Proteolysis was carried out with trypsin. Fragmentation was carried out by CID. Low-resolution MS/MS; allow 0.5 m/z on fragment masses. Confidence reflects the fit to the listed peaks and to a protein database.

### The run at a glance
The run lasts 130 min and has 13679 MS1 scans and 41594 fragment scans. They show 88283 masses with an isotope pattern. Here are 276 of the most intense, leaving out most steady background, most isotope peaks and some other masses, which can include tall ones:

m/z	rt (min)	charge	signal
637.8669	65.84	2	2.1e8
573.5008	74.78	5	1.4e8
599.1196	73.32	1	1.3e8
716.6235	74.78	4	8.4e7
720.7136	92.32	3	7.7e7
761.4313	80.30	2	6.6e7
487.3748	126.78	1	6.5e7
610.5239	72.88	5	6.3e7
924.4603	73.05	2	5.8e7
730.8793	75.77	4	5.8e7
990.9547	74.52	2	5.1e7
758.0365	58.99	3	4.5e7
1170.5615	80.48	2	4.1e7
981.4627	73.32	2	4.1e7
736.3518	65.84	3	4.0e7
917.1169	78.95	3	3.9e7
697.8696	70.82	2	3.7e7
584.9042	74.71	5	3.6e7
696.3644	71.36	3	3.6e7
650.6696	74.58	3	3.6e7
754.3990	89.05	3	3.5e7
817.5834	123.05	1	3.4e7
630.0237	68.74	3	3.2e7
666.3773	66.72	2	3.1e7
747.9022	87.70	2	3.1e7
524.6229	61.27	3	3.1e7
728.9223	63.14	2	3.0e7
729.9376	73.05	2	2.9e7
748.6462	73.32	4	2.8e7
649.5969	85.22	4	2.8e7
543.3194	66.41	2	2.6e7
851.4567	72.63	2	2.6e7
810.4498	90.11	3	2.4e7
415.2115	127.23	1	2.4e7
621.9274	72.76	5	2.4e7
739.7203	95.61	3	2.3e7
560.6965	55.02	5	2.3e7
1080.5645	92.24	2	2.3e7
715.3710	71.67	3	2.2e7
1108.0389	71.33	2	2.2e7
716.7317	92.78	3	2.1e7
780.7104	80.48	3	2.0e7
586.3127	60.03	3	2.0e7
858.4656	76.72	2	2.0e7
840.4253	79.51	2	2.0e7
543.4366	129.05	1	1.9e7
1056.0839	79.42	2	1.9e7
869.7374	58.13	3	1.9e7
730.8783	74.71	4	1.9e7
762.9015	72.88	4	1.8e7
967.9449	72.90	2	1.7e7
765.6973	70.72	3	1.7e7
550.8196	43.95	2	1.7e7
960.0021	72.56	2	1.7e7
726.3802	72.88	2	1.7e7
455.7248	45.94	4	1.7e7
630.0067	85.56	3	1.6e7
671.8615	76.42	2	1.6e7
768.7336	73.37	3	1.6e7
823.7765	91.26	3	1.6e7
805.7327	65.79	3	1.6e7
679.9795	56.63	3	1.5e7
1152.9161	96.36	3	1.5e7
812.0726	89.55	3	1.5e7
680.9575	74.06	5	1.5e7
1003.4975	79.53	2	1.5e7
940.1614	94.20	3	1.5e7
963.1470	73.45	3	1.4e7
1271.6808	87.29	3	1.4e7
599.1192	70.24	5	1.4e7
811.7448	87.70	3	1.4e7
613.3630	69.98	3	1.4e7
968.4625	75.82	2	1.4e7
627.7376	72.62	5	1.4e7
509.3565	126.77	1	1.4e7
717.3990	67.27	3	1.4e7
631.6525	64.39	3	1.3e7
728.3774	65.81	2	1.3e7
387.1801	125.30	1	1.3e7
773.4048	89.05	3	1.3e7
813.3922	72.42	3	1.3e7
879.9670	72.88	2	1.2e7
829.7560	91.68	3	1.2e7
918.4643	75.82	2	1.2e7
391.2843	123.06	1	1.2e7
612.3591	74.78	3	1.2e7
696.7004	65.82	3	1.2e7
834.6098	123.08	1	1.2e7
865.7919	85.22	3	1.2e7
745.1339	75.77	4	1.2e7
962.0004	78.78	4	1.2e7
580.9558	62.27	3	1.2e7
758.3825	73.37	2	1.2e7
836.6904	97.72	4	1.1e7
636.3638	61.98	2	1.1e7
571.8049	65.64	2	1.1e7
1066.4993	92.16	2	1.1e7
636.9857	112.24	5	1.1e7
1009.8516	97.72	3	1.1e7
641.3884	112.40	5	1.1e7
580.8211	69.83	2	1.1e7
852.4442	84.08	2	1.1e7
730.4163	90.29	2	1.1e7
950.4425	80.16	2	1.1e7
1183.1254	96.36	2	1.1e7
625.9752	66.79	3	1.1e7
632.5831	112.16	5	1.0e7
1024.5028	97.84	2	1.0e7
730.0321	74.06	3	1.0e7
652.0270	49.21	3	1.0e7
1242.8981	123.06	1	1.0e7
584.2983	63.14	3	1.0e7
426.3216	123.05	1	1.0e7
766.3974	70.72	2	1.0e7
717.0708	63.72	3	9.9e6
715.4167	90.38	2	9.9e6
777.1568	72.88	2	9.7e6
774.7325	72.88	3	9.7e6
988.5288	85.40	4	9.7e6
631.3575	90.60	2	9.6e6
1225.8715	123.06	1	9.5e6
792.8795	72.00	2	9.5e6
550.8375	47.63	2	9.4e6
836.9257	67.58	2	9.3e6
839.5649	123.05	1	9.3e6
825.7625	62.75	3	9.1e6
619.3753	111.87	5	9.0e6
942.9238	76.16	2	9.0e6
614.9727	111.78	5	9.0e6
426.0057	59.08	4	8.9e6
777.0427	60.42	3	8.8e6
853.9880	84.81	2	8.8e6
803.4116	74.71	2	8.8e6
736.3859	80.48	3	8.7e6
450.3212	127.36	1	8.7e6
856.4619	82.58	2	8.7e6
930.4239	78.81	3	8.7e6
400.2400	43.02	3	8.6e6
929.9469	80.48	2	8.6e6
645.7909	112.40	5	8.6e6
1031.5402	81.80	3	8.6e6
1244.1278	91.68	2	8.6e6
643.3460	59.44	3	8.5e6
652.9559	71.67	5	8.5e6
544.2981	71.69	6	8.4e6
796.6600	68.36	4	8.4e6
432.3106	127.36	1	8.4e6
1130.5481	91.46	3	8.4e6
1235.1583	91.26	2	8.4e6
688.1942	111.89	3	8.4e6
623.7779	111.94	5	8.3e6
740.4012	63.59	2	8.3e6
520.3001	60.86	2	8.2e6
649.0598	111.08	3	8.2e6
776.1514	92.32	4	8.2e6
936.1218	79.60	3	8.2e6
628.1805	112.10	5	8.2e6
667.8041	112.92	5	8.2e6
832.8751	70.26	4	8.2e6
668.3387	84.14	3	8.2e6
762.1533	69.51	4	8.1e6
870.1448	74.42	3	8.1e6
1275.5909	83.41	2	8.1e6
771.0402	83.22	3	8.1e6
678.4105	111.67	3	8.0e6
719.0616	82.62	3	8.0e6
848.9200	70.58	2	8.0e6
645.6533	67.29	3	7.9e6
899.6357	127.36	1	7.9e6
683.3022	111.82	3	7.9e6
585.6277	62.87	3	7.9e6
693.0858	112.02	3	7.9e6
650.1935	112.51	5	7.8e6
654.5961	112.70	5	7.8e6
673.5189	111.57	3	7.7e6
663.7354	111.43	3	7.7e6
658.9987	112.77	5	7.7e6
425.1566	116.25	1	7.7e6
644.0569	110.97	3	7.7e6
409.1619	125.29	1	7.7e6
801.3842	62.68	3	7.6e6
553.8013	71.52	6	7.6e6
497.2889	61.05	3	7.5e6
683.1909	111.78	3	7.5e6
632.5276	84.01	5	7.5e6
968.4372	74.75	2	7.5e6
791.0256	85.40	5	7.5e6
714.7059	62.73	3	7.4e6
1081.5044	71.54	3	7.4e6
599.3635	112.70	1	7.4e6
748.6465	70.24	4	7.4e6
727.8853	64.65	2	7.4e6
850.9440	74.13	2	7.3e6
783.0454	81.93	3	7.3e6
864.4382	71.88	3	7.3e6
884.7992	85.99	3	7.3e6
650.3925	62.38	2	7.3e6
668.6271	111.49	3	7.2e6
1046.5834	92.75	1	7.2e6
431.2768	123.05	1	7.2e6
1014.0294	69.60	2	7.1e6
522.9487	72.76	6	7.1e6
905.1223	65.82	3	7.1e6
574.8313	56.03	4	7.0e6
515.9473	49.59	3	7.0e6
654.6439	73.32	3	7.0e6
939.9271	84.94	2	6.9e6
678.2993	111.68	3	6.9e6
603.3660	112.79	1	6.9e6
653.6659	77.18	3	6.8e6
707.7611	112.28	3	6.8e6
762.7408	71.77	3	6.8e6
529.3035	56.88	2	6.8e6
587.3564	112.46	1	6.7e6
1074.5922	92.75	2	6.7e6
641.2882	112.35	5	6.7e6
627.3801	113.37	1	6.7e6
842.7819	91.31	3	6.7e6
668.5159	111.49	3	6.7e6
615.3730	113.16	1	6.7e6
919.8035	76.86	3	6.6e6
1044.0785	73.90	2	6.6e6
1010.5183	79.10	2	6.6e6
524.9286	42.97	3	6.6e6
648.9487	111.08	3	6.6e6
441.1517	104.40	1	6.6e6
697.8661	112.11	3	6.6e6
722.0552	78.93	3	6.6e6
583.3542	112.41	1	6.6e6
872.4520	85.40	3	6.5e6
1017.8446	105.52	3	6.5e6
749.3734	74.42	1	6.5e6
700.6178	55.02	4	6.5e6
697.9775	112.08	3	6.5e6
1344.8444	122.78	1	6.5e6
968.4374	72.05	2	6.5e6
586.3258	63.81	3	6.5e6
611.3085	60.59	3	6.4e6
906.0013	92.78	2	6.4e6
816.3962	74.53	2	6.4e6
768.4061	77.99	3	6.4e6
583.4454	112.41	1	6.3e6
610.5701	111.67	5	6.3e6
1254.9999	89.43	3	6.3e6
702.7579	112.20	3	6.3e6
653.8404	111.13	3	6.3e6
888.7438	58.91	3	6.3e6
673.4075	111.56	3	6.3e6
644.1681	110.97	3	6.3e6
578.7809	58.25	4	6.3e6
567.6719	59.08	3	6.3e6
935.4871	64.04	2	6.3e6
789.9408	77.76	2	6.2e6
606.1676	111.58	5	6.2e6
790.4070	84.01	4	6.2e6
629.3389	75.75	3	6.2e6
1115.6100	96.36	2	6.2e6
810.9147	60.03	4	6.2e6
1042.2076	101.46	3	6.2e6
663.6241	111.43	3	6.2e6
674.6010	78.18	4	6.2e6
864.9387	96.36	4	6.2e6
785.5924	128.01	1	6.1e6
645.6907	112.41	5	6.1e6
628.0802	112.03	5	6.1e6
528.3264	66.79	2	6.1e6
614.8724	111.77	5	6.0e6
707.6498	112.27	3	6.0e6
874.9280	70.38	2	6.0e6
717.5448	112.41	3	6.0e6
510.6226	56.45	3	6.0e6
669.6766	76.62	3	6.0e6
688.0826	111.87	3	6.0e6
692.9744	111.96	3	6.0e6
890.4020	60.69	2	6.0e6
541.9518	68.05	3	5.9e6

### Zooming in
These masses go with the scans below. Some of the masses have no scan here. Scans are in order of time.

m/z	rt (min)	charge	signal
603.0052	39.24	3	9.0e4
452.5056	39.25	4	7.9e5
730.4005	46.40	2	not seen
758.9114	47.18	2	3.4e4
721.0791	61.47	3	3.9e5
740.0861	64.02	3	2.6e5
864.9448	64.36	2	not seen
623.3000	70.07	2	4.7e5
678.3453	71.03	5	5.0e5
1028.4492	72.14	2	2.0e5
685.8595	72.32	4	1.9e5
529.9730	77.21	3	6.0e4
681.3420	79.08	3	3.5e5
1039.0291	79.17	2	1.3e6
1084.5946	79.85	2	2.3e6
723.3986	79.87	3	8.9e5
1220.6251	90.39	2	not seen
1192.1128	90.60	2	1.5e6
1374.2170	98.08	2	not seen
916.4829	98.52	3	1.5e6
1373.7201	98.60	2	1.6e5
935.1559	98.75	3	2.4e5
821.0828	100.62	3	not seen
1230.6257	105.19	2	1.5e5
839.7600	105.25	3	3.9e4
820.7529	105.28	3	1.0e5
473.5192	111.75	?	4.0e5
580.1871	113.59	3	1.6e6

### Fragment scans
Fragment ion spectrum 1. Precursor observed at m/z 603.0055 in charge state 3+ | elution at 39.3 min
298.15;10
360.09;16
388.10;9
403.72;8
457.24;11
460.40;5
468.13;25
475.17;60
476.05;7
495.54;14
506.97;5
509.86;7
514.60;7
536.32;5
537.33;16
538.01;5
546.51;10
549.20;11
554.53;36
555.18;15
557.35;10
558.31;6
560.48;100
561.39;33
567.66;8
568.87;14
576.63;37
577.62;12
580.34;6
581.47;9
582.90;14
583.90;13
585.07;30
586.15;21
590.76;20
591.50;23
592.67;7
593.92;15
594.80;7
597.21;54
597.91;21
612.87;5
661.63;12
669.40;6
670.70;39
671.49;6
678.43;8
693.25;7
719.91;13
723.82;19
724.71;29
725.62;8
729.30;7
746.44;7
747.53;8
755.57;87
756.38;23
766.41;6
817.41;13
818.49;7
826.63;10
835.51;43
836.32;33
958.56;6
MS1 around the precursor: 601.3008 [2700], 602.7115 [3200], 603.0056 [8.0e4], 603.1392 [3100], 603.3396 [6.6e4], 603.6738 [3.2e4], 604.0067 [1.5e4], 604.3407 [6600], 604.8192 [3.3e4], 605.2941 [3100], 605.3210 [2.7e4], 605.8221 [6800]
Matches:
1. HC[Carbamidomethyl]AVPQLIATLKN[Deamidated]GRK - high, 95%
Peak identities:
298.15 → b2
360.09 → y3
403.72 → b7++
457.24 → y4-H2O
460.40 → b8++
468.13 → b4
475.17 → y4
476.05 → y4 isotope
537.33 → b10-H2O++ or a5
546.51 → b10++
554.53 → b15+++
593.92 → b11-H2O++
597.21 → prec-H2O+++
670.70 → y12++
693.25 → b6
719.91 → y13++
724.71 → b13++
755.57 → y14++
817.41 → y7
818.49 → y7 isotope
835.51 → y15++

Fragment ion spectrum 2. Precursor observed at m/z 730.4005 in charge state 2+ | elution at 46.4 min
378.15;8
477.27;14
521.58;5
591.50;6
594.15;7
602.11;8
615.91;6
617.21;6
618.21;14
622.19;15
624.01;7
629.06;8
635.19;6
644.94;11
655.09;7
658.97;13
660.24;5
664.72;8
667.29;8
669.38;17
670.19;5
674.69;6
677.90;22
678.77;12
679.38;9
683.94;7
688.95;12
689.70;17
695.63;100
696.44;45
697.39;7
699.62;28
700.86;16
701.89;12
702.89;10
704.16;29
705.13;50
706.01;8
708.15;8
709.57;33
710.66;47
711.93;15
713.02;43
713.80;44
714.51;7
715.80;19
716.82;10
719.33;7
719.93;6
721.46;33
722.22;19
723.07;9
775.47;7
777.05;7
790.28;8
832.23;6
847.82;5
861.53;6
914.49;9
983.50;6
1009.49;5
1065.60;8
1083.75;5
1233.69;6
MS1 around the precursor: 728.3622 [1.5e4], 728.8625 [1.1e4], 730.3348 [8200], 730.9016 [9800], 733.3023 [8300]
Matches:
1. QVAASTAQLLVAC[Carbamidomethyl]K - high, 90%
Peak identities:
378.15 → y3
477.27 → y4
721.46 → prec-H2O++
983.50 → b10
1065.60 → b11-NH3

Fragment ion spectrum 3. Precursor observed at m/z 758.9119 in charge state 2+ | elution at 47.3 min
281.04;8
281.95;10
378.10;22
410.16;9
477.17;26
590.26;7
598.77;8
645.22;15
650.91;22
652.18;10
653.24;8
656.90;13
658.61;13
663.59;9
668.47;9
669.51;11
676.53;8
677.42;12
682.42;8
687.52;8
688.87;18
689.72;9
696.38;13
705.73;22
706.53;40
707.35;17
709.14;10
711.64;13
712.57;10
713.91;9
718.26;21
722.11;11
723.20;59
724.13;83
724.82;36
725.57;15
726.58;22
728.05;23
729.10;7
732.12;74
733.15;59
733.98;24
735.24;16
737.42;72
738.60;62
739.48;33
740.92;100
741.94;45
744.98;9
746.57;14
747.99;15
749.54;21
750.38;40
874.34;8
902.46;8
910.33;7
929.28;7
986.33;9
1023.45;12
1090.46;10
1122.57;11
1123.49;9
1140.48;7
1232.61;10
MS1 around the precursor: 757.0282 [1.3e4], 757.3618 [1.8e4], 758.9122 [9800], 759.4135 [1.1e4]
Matches: not identified

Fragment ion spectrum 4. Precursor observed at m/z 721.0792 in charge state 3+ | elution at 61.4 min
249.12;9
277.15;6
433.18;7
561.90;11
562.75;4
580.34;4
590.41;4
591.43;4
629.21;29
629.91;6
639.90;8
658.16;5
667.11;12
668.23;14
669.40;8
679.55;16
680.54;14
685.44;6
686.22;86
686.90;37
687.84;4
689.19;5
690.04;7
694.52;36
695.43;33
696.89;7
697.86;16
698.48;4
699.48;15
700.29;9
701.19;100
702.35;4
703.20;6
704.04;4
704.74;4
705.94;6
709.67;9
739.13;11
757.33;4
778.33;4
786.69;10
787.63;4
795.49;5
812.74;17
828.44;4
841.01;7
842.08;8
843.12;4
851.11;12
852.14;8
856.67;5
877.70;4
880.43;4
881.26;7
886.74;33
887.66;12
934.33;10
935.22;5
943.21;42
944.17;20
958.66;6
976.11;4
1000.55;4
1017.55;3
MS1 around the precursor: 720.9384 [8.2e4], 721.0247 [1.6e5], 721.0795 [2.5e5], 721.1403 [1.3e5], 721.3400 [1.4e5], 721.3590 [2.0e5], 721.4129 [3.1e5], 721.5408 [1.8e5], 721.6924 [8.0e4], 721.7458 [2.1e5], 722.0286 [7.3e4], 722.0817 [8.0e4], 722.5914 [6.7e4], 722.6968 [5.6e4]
Matches:
1. YLLAEKENLSATLQQLAKK - very high, 99%
Peak identities:
249.12 → a2
277.15 → b2
590.41 → b5
629.21 → y17+++
667.11 → y18+++ or b12++
786.69 → y14++
828.44 → y7
851.11 → y15++
886.74 → y16++
943.21 → y17++
1000.55 → y9

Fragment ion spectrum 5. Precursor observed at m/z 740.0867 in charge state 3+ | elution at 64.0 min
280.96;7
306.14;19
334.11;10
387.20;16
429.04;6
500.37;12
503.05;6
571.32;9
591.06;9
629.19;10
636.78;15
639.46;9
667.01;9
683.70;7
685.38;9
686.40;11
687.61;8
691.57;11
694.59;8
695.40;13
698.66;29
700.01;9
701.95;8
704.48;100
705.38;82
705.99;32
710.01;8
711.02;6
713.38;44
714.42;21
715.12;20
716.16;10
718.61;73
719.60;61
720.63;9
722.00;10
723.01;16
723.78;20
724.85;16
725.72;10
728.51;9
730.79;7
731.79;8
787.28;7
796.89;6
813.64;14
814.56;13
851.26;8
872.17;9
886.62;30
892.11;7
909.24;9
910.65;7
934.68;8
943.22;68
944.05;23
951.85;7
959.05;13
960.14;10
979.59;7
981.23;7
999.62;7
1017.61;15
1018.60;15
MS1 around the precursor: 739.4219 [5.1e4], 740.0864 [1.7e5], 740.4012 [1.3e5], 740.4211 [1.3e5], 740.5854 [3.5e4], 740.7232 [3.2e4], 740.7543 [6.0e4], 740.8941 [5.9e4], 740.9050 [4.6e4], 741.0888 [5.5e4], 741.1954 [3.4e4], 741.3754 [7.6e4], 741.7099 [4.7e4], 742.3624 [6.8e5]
Relative to scan 4, this peptide measures about 57.02 Da heavier. Shared peaks include scan 4's y15++, y16++ and y17++. Moved by the same mass: scan 4's b2 to 334.11.
Matches:
1. [Carbamidomethyl]-YLLAEKENLSATLQQLAKK - low, 55%
Peak identities:
306.14 → a2
334.11 → b2
629.19 → y17+++ or b5-H2O
667.01 → y18+++
851.26 → y15++
886.62 → y16++
943.22 → y17++
999.62 → y18++

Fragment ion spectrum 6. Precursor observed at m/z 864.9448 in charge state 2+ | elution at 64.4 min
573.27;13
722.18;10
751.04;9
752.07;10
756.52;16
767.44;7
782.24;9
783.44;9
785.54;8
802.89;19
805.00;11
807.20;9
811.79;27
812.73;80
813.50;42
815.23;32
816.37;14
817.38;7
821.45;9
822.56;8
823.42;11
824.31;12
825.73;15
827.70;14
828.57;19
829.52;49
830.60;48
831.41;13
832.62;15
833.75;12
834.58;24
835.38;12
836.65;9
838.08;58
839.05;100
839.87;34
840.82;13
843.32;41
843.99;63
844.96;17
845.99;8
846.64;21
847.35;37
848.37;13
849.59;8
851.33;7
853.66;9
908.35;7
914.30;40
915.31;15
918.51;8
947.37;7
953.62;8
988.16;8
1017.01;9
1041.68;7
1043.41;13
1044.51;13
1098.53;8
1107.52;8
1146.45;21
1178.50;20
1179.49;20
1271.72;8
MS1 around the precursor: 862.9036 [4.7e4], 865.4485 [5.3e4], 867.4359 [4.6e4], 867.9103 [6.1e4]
Matches:
1. [Carbamidomethyl]-AVMVDLEPTVVDEVR - very low, 30%
Peak identities:
573.27 → b5
815.23 → b7
816.37 → b7 isotope
914.30 → y8
915.31 → y8 isotope
1043.41 → y9
1271.72 → y11

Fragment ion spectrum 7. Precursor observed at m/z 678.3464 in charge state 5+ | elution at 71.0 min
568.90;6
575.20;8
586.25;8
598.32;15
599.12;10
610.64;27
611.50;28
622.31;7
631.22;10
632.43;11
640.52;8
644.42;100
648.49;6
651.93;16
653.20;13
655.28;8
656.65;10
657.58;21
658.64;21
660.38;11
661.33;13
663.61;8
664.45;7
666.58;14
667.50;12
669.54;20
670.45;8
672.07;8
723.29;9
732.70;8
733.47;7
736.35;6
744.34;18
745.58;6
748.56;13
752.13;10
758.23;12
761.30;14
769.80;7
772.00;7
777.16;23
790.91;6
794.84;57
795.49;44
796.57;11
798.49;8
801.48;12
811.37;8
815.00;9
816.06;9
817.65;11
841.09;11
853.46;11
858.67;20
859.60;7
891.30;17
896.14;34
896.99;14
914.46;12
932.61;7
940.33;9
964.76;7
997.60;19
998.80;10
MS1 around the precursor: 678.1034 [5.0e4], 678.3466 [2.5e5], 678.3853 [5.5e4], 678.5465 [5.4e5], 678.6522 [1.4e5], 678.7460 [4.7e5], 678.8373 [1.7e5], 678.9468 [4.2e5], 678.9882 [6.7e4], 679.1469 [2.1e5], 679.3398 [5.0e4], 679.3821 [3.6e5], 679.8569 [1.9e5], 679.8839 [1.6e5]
Matches: unidentified

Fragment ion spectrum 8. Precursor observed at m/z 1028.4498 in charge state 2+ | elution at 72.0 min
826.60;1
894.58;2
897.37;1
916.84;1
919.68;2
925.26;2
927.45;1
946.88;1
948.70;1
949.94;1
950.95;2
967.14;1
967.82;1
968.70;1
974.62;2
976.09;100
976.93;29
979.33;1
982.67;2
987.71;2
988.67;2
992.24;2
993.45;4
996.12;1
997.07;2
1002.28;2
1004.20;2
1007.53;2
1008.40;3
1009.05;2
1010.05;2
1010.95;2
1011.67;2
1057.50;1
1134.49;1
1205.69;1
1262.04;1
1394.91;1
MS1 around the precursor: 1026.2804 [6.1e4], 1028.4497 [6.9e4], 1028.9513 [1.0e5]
Matches: no confident match

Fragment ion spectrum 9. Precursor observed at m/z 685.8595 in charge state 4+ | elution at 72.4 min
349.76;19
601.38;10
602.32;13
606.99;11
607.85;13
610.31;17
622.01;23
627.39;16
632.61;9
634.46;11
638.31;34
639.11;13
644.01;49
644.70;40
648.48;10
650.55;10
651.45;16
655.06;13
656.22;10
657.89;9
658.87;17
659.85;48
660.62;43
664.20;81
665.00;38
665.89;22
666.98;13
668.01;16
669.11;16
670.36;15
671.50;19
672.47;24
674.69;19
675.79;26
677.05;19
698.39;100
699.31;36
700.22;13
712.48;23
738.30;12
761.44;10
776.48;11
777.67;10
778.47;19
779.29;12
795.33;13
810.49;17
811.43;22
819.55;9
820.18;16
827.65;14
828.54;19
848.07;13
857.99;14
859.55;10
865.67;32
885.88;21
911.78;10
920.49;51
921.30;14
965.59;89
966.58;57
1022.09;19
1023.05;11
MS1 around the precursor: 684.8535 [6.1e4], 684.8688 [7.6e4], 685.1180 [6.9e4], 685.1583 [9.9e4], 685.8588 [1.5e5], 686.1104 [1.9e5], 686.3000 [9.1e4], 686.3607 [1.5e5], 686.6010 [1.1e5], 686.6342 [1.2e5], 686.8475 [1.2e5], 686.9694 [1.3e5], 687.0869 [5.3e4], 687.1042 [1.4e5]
Matches:
1. LSRFGNAFLNRFMC[Carbamidomethyl]SQLPNQVLK - very high, 99%
Peak identities:
601.38 → y5
644.01 → b16+++
698.39 → y6
699.31 → y6 isotope
712.48 → b12++
811.43 → y7
857.99 → b14++
865.67 → b22+++
965.59 → b16++
1022.09 → b17++

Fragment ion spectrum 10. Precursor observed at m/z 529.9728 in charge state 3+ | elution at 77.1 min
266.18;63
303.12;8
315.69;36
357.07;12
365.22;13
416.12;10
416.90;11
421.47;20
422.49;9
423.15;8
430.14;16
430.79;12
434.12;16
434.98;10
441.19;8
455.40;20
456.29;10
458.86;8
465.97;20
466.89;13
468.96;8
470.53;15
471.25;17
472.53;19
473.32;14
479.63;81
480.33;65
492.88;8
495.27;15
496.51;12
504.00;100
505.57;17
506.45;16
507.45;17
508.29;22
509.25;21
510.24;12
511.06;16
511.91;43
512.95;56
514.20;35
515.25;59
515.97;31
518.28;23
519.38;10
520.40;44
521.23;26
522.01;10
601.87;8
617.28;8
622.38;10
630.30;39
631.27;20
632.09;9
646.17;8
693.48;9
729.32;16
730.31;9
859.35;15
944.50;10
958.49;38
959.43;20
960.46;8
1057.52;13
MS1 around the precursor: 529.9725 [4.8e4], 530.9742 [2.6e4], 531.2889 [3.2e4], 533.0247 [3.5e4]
Matches:
1. FTLRDLLVVPMQR - very high, 99%
Peak identities:
266.18 → y4++
303.12 → y2
315.69 → y5++
416.12 → y3-H2O
430.14 → b7++
434.12 → y3
479.63 → b8++
518.28 → b4
519.38 → b4 isotope
520.40 → b9-H2O++
630.30 → y5
631.27 → y5 isotope
729.32 → y6
730.31 → y6 isotope
859.35 → b7
958.49 → b8
959.43 → b8 isotope
1057.52 → b9

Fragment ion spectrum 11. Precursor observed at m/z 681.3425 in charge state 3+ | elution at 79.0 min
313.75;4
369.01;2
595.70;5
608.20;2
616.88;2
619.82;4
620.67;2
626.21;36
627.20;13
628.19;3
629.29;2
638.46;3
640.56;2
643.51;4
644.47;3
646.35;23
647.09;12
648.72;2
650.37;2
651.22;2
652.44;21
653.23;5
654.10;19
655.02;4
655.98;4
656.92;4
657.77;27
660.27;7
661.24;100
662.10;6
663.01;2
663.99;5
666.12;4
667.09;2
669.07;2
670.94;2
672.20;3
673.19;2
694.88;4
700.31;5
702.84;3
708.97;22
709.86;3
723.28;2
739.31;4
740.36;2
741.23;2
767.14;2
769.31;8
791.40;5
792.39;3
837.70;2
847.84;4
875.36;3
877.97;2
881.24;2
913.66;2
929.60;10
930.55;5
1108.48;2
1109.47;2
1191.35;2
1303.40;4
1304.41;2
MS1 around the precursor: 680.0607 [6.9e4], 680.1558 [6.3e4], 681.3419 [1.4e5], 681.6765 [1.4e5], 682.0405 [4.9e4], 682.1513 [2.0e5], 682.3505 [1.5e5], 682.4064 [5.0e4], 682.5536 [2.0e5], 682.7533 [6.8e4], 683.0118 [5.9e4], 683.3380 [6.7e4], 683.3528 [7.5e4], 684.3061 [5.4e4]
Matches:
1. ALYLSDNDFEILPPDIGK and a sodium ion in place of a proton (+21.982 Da), position not fixed by the fragments - low, 40%
Peak identities:
626.21 → y6
627.20 → y6 isotope
652.44 → b11++
708.97 → b12++
791.40 → y14++
847.84 → y15++
929.60 → y16++

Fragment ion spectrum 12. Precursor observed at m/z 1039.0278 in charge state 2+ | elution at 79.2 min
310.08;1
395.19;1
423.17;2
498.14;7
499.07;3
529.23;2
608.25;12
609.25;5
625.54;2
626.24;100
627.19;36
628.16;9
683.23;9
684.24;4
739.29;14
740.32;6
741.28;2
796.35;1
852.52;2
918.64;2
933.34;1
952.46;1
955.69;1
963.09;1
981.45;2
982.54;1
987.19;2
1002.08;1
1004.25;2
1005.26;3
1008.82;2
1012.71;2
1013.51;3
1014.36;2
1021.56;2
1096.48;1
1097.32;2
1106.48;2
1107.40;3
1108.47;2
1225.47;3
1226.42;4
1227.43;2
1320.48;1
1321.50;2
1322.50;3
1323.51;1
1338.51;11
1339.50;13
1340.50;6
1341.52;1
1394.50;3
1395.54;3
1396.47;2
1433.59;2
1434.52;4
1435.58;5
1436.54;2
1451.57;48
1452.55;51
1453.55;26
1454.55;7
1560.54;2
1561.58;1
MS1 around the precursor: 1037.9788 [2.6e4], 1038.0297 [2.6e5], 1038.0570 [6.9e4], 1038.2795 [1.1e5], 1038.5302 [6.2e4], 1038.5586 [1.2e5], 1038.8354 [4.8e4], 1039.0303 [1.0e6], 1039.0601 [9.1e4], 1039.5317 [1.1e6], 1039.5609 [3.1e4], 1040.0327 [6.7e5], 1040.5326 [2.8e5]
Matches:
1. [Carbamidomethyl]-ALYLSDNDFEILPPDIGK - low, 40%
Peak identities:
529.23 → y5
608.25 → y6-H2O
626.24 → y6
627.19 → y6 isotope
739.29 → y7
740.32 → y7 isotope
1225.47 → b10
1321.50 → b11-NH3
1338.51 → b11
1339.50 → y12-H2O
1434.52 → b12-NH3
1451.57 → b12
1452.55 → b12 isotope

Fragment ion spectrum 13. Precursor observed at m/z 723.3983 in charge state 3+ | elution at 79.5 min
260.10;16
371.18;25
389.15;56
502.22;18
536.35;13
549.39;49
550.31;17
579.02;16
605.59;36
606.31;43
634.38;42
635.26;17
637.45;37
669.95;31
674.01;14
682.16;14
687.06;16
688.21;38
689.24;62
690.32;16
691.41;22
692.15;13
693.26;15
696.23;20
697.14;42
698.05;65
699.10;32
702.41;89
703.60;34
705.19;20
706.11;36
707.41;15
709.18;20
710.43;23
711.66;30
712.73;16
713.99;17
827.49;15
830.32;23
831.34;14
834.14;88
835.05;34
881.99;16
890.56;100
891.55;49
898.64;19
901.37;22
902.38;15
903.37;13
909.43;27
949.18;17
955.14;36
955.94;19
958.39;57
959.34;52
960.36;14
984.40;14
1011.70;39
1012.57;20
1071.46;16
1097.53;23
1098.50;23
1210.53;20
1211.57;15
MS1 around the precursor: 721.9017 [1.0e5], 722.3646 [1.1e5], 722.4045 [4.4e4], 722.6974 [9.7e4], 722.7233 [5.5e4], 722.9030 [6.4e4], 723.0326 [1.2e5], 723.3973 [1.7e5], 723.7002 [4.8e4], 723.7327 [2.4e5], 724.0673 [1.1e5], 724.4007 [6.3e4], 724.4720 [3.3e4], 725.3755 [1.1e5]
Matches:
1. [Carbamidomethyl]-LTATAGDSPLLIGADNVLELK - very low, 30%
2. LTATAGD[Carbamidomethyl]SPLLIGADNVLELK - very low, 20%
Peak identities (first sequence):
260.10 → y2
371.18 → y3-H2O
389.15 → y3
502.22 → y4
536.35 → y10++
549.39 → b11++
606.31 → b12++
634.38 → b13++
669.95 → b14++
698.05 → y13++
827.49 → y16++
830.32 → y7
831.34 → y7 isotope
834.14 → b17++
890.56 → b18++
901.37 → y8
902.38 → y8 isotope
949.18 → y19++
955.14 → b19++
958.39 → y9
984.40 → b10
1011.70 → b20++
1071.46 → y10
1097.53 → b11
1210.53 → b12
1211.57 → b12 isotope

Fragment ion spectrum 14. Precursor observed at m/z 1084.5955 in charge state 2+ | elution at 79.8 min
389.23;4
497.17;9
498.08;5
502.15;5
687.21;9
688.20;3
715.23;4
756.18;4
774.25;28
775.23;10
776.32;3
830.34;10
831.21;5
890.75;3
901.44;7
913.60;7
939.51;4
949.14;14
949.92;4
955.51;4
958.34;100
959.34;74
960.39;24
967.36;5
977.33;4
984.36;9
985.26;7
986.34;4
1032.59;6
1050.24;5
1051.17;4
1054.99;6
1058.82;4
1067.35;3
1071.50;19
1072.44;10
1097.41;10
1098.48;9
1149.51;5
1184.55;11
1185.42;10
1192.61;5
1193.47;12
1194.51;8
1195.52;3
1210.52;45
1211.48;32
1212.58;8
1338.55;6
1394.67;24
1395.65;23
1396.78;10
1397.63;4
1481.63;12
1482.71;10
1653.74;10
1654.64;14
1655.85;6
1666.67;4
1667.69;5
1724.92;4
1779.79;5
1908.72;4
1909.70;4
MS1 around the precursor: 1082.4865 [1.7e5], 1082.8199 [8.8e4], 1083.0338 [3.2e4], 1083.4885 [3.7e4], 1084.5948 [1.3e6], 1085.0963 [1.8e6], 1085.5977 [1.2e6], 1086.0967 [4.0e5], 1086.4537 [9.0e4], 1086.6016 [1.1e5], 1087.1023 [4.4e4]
Matches:
1. [Carbamidomethyl]-LTATAGDSPLLIGADNVLELK - moderate, 75%
Peak identities:
389.23 → y3
497.17 → b5-H2O
502.15 → y4
687.21 → b7
688.20 → b7 isotope
715.23 → y6
756.18 → b8-H2O
774.25 → b8
775.23 → b8 isotope
830.34 → y7
831.21 → y7 isotope
901.44 → y8
913.60 → y18++
949.14 → y19++
958.34 → y9
959.34 → y9 isotope
967.36 → b10-NH3
984.36 → b10
1071.50 → y10
1072.44 → y10 isotope
1097.41 → b11
1098.48 → b11 isotope
1184.55 → y11
1185.42 → y11 isotope
1192.61 → b12-H2O
1193.47 → b12-NH3
1194.51 → b12-NH3 isotope
1210.52 → b12
1211.48 → b12 isotope
1338.55 → b14
1394.67 → y13
1395.65 → y13 isotope
1481.63 → y14
1482.71 → y14 isotope
1653.74 → y16
1666.67 → b17
1724.92 → y17
1779.79 → b18
1908.72 → b19
1909.70 → b19 isotope

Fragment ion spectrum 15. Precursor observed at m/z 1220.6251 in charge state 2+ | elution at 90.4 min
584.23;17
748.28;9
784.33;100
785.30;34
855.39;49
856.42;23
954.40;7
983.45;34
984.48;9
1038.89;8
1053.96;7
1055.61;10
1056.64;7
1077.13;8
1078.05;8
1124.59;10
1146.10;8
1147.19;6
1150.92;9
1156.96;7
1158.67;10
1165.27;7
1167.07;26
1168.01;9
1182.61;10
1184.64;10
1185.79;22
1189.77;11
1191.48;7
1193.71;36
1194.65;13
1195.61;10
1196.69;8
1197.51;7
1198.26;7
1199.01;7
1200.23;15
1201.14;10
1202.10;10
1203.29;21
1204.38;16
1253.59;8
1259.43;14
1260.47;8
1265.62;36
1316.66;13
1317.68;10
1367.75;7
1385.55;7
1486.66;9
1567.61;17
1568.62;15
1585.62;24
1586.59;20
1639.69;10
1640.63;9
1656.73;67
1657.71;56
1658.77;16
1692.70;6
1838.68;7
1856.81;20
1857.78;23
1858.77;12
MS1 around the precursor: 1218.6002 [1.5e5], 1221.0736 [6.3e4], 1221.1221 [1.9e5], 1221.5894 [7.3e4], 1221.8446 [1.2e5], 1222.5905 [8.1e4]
Matches:
1. [Carbamidomethyl]-ALNVEPDGTGLTC[Carbamidomethyl]SLAPNILSQL - very low, 25%
2. [Carbamidomethyl]-ALNVEPDGTGLTC[Carbamidomethyl]SLAPNIISQL - very low, 10%
Peak identities (first sequence):
584.23 → b5
784.33 → y7
785.30 → y7 isotope
855.39 → y8
856.42 → y8 isotope
954.40 → b9
983.45 → a10
1055.61 → y10
1056.64 → y10 isotope
1124.59 → b11
1316.66 → y12
1317.68 → y12 isotope
1385.55 → b13
1486.66 → y14
1567.61 → b15-H2O
1585.62 → b15
1586.59 → b15 isotope
1639.69 → b16-NH3
1640.63 → b16-NH3 isotope
1656.73 → b16
1657.71 → b16 isotope
1856.81 → y18
1857.78 → y18 isotope

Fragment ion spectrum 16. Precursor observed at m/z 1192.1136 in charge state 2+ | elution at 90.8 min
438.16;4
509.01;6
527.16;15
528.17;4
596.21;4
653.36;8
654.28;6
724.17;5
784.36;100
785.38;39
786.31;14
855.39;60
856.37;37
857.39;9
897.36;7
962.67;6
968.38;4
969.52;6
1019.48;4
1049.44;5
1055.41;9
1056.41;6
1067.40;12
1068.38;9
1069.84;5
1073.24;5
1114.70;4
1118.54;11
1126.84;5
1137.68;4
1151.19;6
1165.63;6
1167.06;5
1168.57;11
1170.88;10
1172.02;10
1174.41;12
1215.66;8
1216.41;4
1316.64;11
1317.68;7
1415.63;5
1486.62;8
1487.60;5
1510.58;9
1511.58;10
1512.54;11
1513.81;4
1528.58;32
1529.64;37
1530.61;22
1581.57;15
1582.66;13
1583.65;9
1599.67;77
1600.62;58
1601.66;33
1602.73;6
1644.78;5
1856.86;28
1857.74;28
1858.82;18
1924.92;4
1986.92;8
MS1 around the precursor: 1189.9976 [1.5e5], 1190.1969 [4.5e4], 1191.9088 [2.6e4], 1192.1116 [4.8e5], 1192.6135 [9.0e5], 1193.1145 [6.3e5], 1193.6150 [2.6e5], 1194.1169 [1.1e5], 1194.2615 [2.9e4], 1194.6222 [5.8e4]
Matches:
1. ALNVEPDGTGLTC[Carbamidomethyl]SLAPNILSQL - moderate, 65%
2. ALNVEPDGTGLTC[Carbamidomethyl]SLAPNIISQL - very low, 25%
Peak identities (first sequence):
527.16 → b5
528.17 → b5 isotope
596.21 → a6
784.36 → y7
785.38 → y7 isotope
855.39 → y8
856.37 → y8 isotope
897.36 → b9
968.38 → y9
1049.44 → b11-H2O
1055.41 → y10
1056.41 → y10 isotope
1067.40 → b11
1068.38 → b11 isotope
1168.57 → b12
1215.66 → y11
1316.64 → y12
1317.68 → y12 isotope
1415.63 → b14
1486.62 → y14
1487.60 → y14 isotope
1510.58 → b15-H2O
1511.58 → b15-NH3
1512.54 → b15-NH3 isotope
1528.58 → b15
1529.64 → b15 isotope
1581.57 → b16-H2O
1599.67 → b16
1600.62 → b16 isotope
1644.78 → y16
1856.86 → y18
1857.74 → y18 isotope

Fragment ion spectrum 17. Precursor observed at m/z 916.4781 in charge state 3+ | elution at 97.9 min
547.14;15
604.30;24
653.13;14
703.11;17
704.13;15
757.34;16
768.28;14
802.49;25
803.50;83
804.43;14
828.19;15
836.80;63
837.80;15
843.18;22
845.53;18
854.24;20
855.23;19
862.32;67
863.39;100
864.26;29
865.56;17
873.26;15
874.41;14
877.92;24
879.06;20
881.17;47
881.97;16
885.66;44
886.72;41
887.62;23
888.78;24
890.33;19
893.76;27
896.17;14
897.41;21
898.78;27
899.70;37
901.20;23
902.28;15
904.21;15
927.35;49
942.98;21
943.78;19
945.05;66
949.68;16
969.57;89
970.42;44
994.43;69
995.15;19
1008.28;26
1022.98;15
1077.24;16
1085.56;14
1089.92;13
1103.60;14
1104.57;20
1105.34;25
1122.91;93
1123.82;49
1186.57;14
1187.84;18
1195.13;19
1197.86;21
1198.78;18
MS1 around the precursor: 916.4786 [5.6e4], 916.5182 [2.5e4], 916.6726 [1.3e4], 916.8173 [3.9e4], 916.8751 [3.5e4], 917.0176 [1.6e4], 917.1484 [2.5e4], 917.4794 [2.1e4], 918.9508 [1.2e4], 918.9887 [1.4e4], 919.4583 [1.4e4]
Matches:
1. AQIVFEDLNQELLEELPILYN[Deamidated]SR - very low, 35%
Peak identities:
653.13 → y5
757.34 → b13++
803.50 → b7
804.43 → b7 isotope
863.39 → y7
864.26 → y7 isotope
942.98 → b16++
1104.57 → b19++
1105.34 → y9

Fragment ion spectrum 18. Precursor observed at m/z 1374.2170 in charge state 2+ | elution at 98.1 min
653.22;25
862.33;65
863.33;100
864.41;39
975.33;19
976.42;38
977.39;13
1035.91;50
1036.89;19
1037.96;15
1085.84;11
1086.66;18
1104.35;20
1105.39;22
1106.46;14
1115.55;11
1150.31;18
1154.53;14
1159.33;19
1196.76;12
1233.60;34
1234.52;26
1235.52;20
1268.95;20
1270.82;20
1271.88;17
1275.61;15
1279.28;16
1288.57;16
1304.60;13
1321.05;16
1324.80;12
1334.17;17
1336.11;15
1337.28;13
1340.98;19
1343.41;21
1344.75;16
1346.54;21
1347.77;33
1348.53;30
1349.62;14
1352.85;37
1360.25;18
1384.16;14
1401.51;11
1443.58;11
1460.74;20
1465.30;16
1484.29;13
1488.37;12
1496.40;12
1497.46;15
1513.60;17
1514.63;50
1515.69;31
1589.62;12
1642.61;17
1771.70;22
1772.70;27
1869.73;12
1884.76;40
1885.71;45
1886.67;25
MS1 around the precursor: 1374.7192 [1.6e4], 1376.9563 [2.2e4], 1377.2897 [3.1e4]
Matches:
1. AQIVFEDLNQELLEELPILYN[Deamidated]SR - low, 45%
2. AQIVFEDLN[Deamidated]QELLEELPILYNSR - very low, 5%
Peak identities (first sequence):
653.22 → y5
863.33 → y7
864.41 → y7 isotope
976.42 → y8
977.39 → y8 isotope
1105.39 → y9
1106.46 → y9 isotope
1234.52 → y10
1235.52 → y10 isotope
1347.77 → y11
1460.74 → y12
1513.60 → b13
1589.62 → y13
1642.61 → b14
1771.70 → b15
1772.70 → b15 isotope
1884.76 → b16
1885.71 → b16 isotope

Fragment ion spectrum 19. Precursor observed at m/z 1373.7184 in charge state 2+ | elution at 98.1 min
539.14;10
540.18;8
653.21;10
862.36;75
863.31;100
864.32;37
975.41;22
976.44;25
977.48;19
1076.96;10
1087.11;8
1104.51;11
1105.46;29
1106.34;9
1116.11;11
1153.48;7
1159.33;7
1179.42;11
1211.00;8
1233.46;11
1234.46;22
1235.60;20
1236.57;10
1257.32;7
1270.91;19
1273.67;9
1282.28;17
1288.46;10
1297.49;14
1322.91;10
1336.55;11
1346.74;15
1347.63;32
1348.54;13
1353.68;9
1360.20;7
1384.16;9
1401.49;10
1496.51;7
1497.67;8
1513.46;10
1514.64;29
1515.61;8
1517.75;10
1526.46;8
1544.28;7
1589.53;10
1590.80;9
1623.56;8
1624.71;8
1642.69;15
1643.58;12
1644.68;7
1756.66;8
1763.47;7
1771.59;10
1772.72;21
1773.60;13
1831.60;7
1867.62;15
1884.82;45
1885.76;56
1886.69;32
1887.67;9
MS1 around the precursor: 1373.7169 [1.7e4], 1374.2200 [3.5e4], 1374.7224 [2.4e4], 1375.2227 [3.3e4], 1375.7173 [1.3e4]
Matches:
1. AQIVFEDLNQELLEELPILYNSR - high, 90%
Peak identities:
539.14 → y4
862.36 → y7
975.41 → y8
1104.51 → y9
1233.46 → y10
1346.74 → y11
1496.51 → b13-NH3
1642.69 → b14
1643.58 → b14 isotope
1884.82 → b16
1885.76 → b16 isotope

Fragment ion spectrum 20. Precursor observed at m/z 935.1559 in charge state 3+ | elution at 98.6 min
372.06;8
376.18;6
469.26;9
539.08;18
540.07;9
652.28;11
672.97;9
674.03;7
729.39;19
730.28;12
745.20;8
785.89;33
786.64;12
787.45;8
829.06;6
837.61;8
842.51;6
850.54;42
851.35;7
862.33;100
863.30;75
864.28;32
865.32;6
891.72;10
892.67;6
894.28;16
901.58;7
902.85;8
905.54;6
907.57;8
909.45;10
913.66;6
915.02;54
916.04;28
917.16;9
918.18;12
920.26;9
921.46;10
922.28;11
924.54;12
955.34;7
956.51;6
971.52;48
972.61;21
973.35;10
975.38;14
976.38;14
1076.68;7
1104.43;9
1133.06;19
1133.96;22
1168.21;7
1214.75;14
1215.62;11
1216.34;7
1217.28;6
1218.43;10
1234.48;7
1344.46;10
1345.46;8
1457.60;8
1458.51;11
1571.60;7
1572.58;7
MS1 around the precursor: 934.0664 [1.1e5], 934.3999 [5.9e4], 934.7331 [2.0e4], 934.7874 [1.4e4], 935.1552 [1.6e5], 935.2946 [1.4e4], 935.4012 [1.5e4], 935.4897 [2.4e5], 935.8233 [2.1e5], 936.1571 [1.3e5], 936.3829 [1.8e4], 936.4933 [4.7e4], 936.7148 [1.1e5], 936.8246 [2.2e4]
Matches:
1. [Carbamidomethyl]-AQIVFEDLNQELLEELPILYNSR - very low, 25%
Peak identities:
376.18 → y3
469.26 → b4
539.08 → y4
540.07 → y4 isotope
652.28 → y5
672.97 → b11++
729.39 → b12++
745.20 → b6
785.89 → b13++
850.54 → b14++
862.33 → y7
915.02 → b15++
955.34 → b8-H2O
971.52 → b16++
973.35 → b8
975.38 → y8
1076.68 → b18++
1104.43 → y9
1133.06 → b19++
1168.21 → y19++
1214.75 → b20++
1344.46 → b11
1345.46 → b11 isotope
1457.60 → b12

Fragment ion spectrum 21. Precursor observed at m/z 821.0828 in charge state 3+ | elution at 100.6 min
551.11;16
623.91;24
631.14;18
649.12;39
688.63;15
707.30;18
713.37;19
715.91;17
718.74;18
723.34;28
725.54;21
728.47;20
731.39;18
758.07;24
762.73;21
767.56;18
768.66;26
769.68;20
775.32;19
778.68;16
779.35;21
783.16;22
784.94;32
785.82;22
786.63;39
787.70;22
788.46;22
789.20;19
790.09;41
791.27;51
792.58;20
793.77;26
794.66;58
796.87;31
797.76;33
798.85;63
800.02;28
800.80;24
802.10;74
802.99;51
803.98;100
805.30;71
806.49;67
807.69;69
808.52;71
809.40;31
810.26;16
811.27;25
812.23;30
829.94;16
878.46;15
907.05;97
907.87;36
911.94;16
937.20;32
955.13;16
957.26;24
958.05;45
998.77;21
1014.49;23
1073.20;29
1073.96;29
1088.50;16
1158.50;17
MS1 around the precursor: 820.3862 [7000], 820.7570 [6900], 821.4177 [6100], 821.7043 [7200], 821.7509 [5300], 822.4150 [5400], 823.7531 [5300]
Matches:
1. GDDFLTPAGLVEPLVVDFGN[Deamidated]AWK - low, 40%
Peak identities:
623.91 → y11++
631.14 → b6-H2O
649.12 → b6
713.37 → b14++
723.34 → y6
762.73 → b15++
794.66 → y14++
812.23 → b16++
907.05 → y17++
937.20 → y8

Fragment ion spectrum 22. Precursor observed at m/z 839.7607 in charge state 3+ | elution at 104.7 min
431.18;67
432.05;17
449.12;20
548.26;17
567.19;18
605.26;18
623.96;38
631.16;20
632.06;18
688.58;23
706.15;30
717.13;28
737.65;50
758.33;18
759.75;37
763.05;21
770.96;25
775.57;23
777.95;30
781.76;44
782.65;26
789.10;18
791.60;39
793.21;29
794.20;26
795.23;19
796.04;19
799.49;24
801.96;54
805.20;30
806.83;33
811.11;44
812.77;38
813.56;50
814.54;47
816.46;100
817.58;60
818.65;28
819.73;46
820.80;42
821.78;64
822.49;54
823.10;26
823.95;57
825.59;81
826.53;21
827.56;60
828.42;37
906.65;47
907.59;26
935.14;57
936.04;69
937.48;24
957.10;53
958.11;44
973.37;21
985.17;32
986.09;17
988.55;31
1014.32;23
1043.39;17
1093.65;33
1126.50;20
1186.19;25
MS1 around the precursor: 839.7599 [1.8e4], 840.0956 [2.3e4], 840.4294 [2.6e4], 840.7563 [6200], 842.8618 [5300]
Matches:
1. [Carbamidomethyl]-GDDFLTPAGLVEPLVVDFGNAWK - very low, 30%
Peak identities:
605.26 → b5
706.15 → b6
737.65 → y13++
791.60 → b15++
822.49 → y15++
906.65 → y17++
957.10 → y18++
1186.19 → b22++

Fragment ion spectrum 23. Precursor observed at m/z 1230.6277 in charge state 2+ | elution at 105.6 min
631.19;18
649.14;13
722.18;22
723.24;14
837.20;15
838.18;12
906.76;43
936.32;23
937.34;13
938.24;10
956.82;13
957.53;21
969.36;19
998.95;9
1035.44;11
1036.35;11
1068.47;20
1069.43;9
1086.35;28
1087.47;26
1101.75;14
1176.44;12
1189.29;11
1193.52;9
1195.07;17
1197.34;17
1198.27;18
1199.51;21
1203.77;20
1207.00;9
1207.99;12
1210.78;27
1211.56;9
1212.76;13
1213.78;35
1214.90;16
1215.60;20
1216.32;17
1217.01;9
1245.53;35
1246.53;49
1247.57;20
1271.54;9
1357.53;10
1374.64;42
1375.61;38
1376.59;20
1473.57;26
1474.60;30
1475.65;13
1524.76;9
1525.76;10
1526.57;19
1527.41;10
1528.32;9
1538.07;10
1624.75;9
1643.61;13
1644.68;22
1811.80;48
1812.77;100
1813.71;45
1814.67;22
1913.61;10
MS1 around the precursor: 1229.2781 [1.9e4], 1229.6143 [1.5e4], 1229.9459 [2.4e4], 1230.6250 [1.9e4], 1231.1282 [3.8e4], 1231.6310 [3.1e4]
Matches:
1. GDDFLTPAGLVEPLVVDFGNAWK - very high, 99%
Peak identities:
631.19 → b6-H2O
649.14 → b6
722.18 → y6
837.20 → y7
906.76 → y17++
936.32 → y8
937.34 → y8 isotope
956.82 → y18++
969.36 → b10-H2O
1035.44 → y9
1068.47 → b11-H2O
1069.43 → b11-H2O isotope
1086.35 → b11
1197.34 → b12-H2O
1215.60 → b12
1245.53 → y11
1357.53 → y12-NH3
1374.64 → y12
1375.61 → y12 isotope
1473.57 → y13
1474.60 → y13 isotope
1524.76 → b15
1525.76 → b15 isotope
1643.61 → y15
1811.80 → y17

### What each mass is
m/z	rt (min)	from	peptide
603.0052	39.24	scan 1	HC[Carbamidomethyl]AVPQLIATLKN[Deamidated]GRK
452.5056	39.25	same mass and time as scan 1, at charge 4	HC[Carbamidomethyl]AVPQLIATLKN[Deamidated]GRK
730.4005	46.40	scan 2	QVAASTAQLLVAC[Carbamidomethyl]K
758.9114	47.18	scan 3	no label
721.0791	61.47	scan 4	YLLAEKENLSATLQQLAKK
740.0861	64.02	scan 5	[Carbamidomethyl]-YLLAEKENLSATLQQLAKK (uncertain)
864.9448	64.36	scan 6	[Carbamidomethyl]-AVMVDLEPTVVDEVR (only a guess)
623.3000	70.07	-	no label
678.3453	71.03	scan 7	no label
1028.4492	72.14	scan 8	no label
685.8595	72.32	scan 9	LSRFGNAFLNRFMC[Carbamidomethyl]SQLPNQVLK
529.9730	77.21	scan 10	FTLRDLLVVPMQR
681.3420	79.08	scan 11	ALYLSDNDFEILPPDIGK plus a sodium ion in place of a proton (+21.982 Da), site not determined (only a guess)
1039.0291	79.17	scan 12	[Carbamidomethyl]-ALYLSDNDFEILPPDIGK (only a guess)
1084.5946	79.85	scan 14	[Carbamidomethyl]-LTATAGDSPLLIGADNVLELK (uncertain)
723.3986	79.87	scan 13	[Carbamidomethyl]-LTATAGDSPLLIGADNVLELK (only a guess)
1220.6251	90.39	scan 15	[Carbamidomethyl]-ALNVEPDGTGLTC[Carbamidomethyl]SLAPNILSQL (only a guess)
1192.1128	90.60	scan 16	ALNVEPDGTGLTC[Carbamidomethyl]SLAPNILSQL (I or L uncertain)
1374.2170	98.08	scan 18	AQIVFEDLNQELLEELPILYN[Deamidated]SR (only a guess)
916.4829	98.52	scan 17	AQIVFEDLNQELLEELPILYN[Deamidated]SR (only a guess)
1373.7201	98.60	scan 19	AQIVFEDLNQELLEELPILYNSR
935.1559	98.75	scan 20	[Carbamidomethyl]-AQIVFEDLNQELLEELPILYNSR (only a guess)
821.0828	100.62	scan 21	GDDFLTPAGLVEPLVVDFGN[Deamidated]AWK (only a guess)
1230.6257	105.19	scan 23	GDDFLTPAGLVEPLVVDFGNAWK
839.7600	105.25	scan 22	[Carbamidomethyl]-GDDFLTPAGLVEPLVVDFGNAWK (only a guess)
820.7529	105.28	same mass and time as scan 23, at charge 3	GDDFLTPAGLVEPLVVDFGNAWK
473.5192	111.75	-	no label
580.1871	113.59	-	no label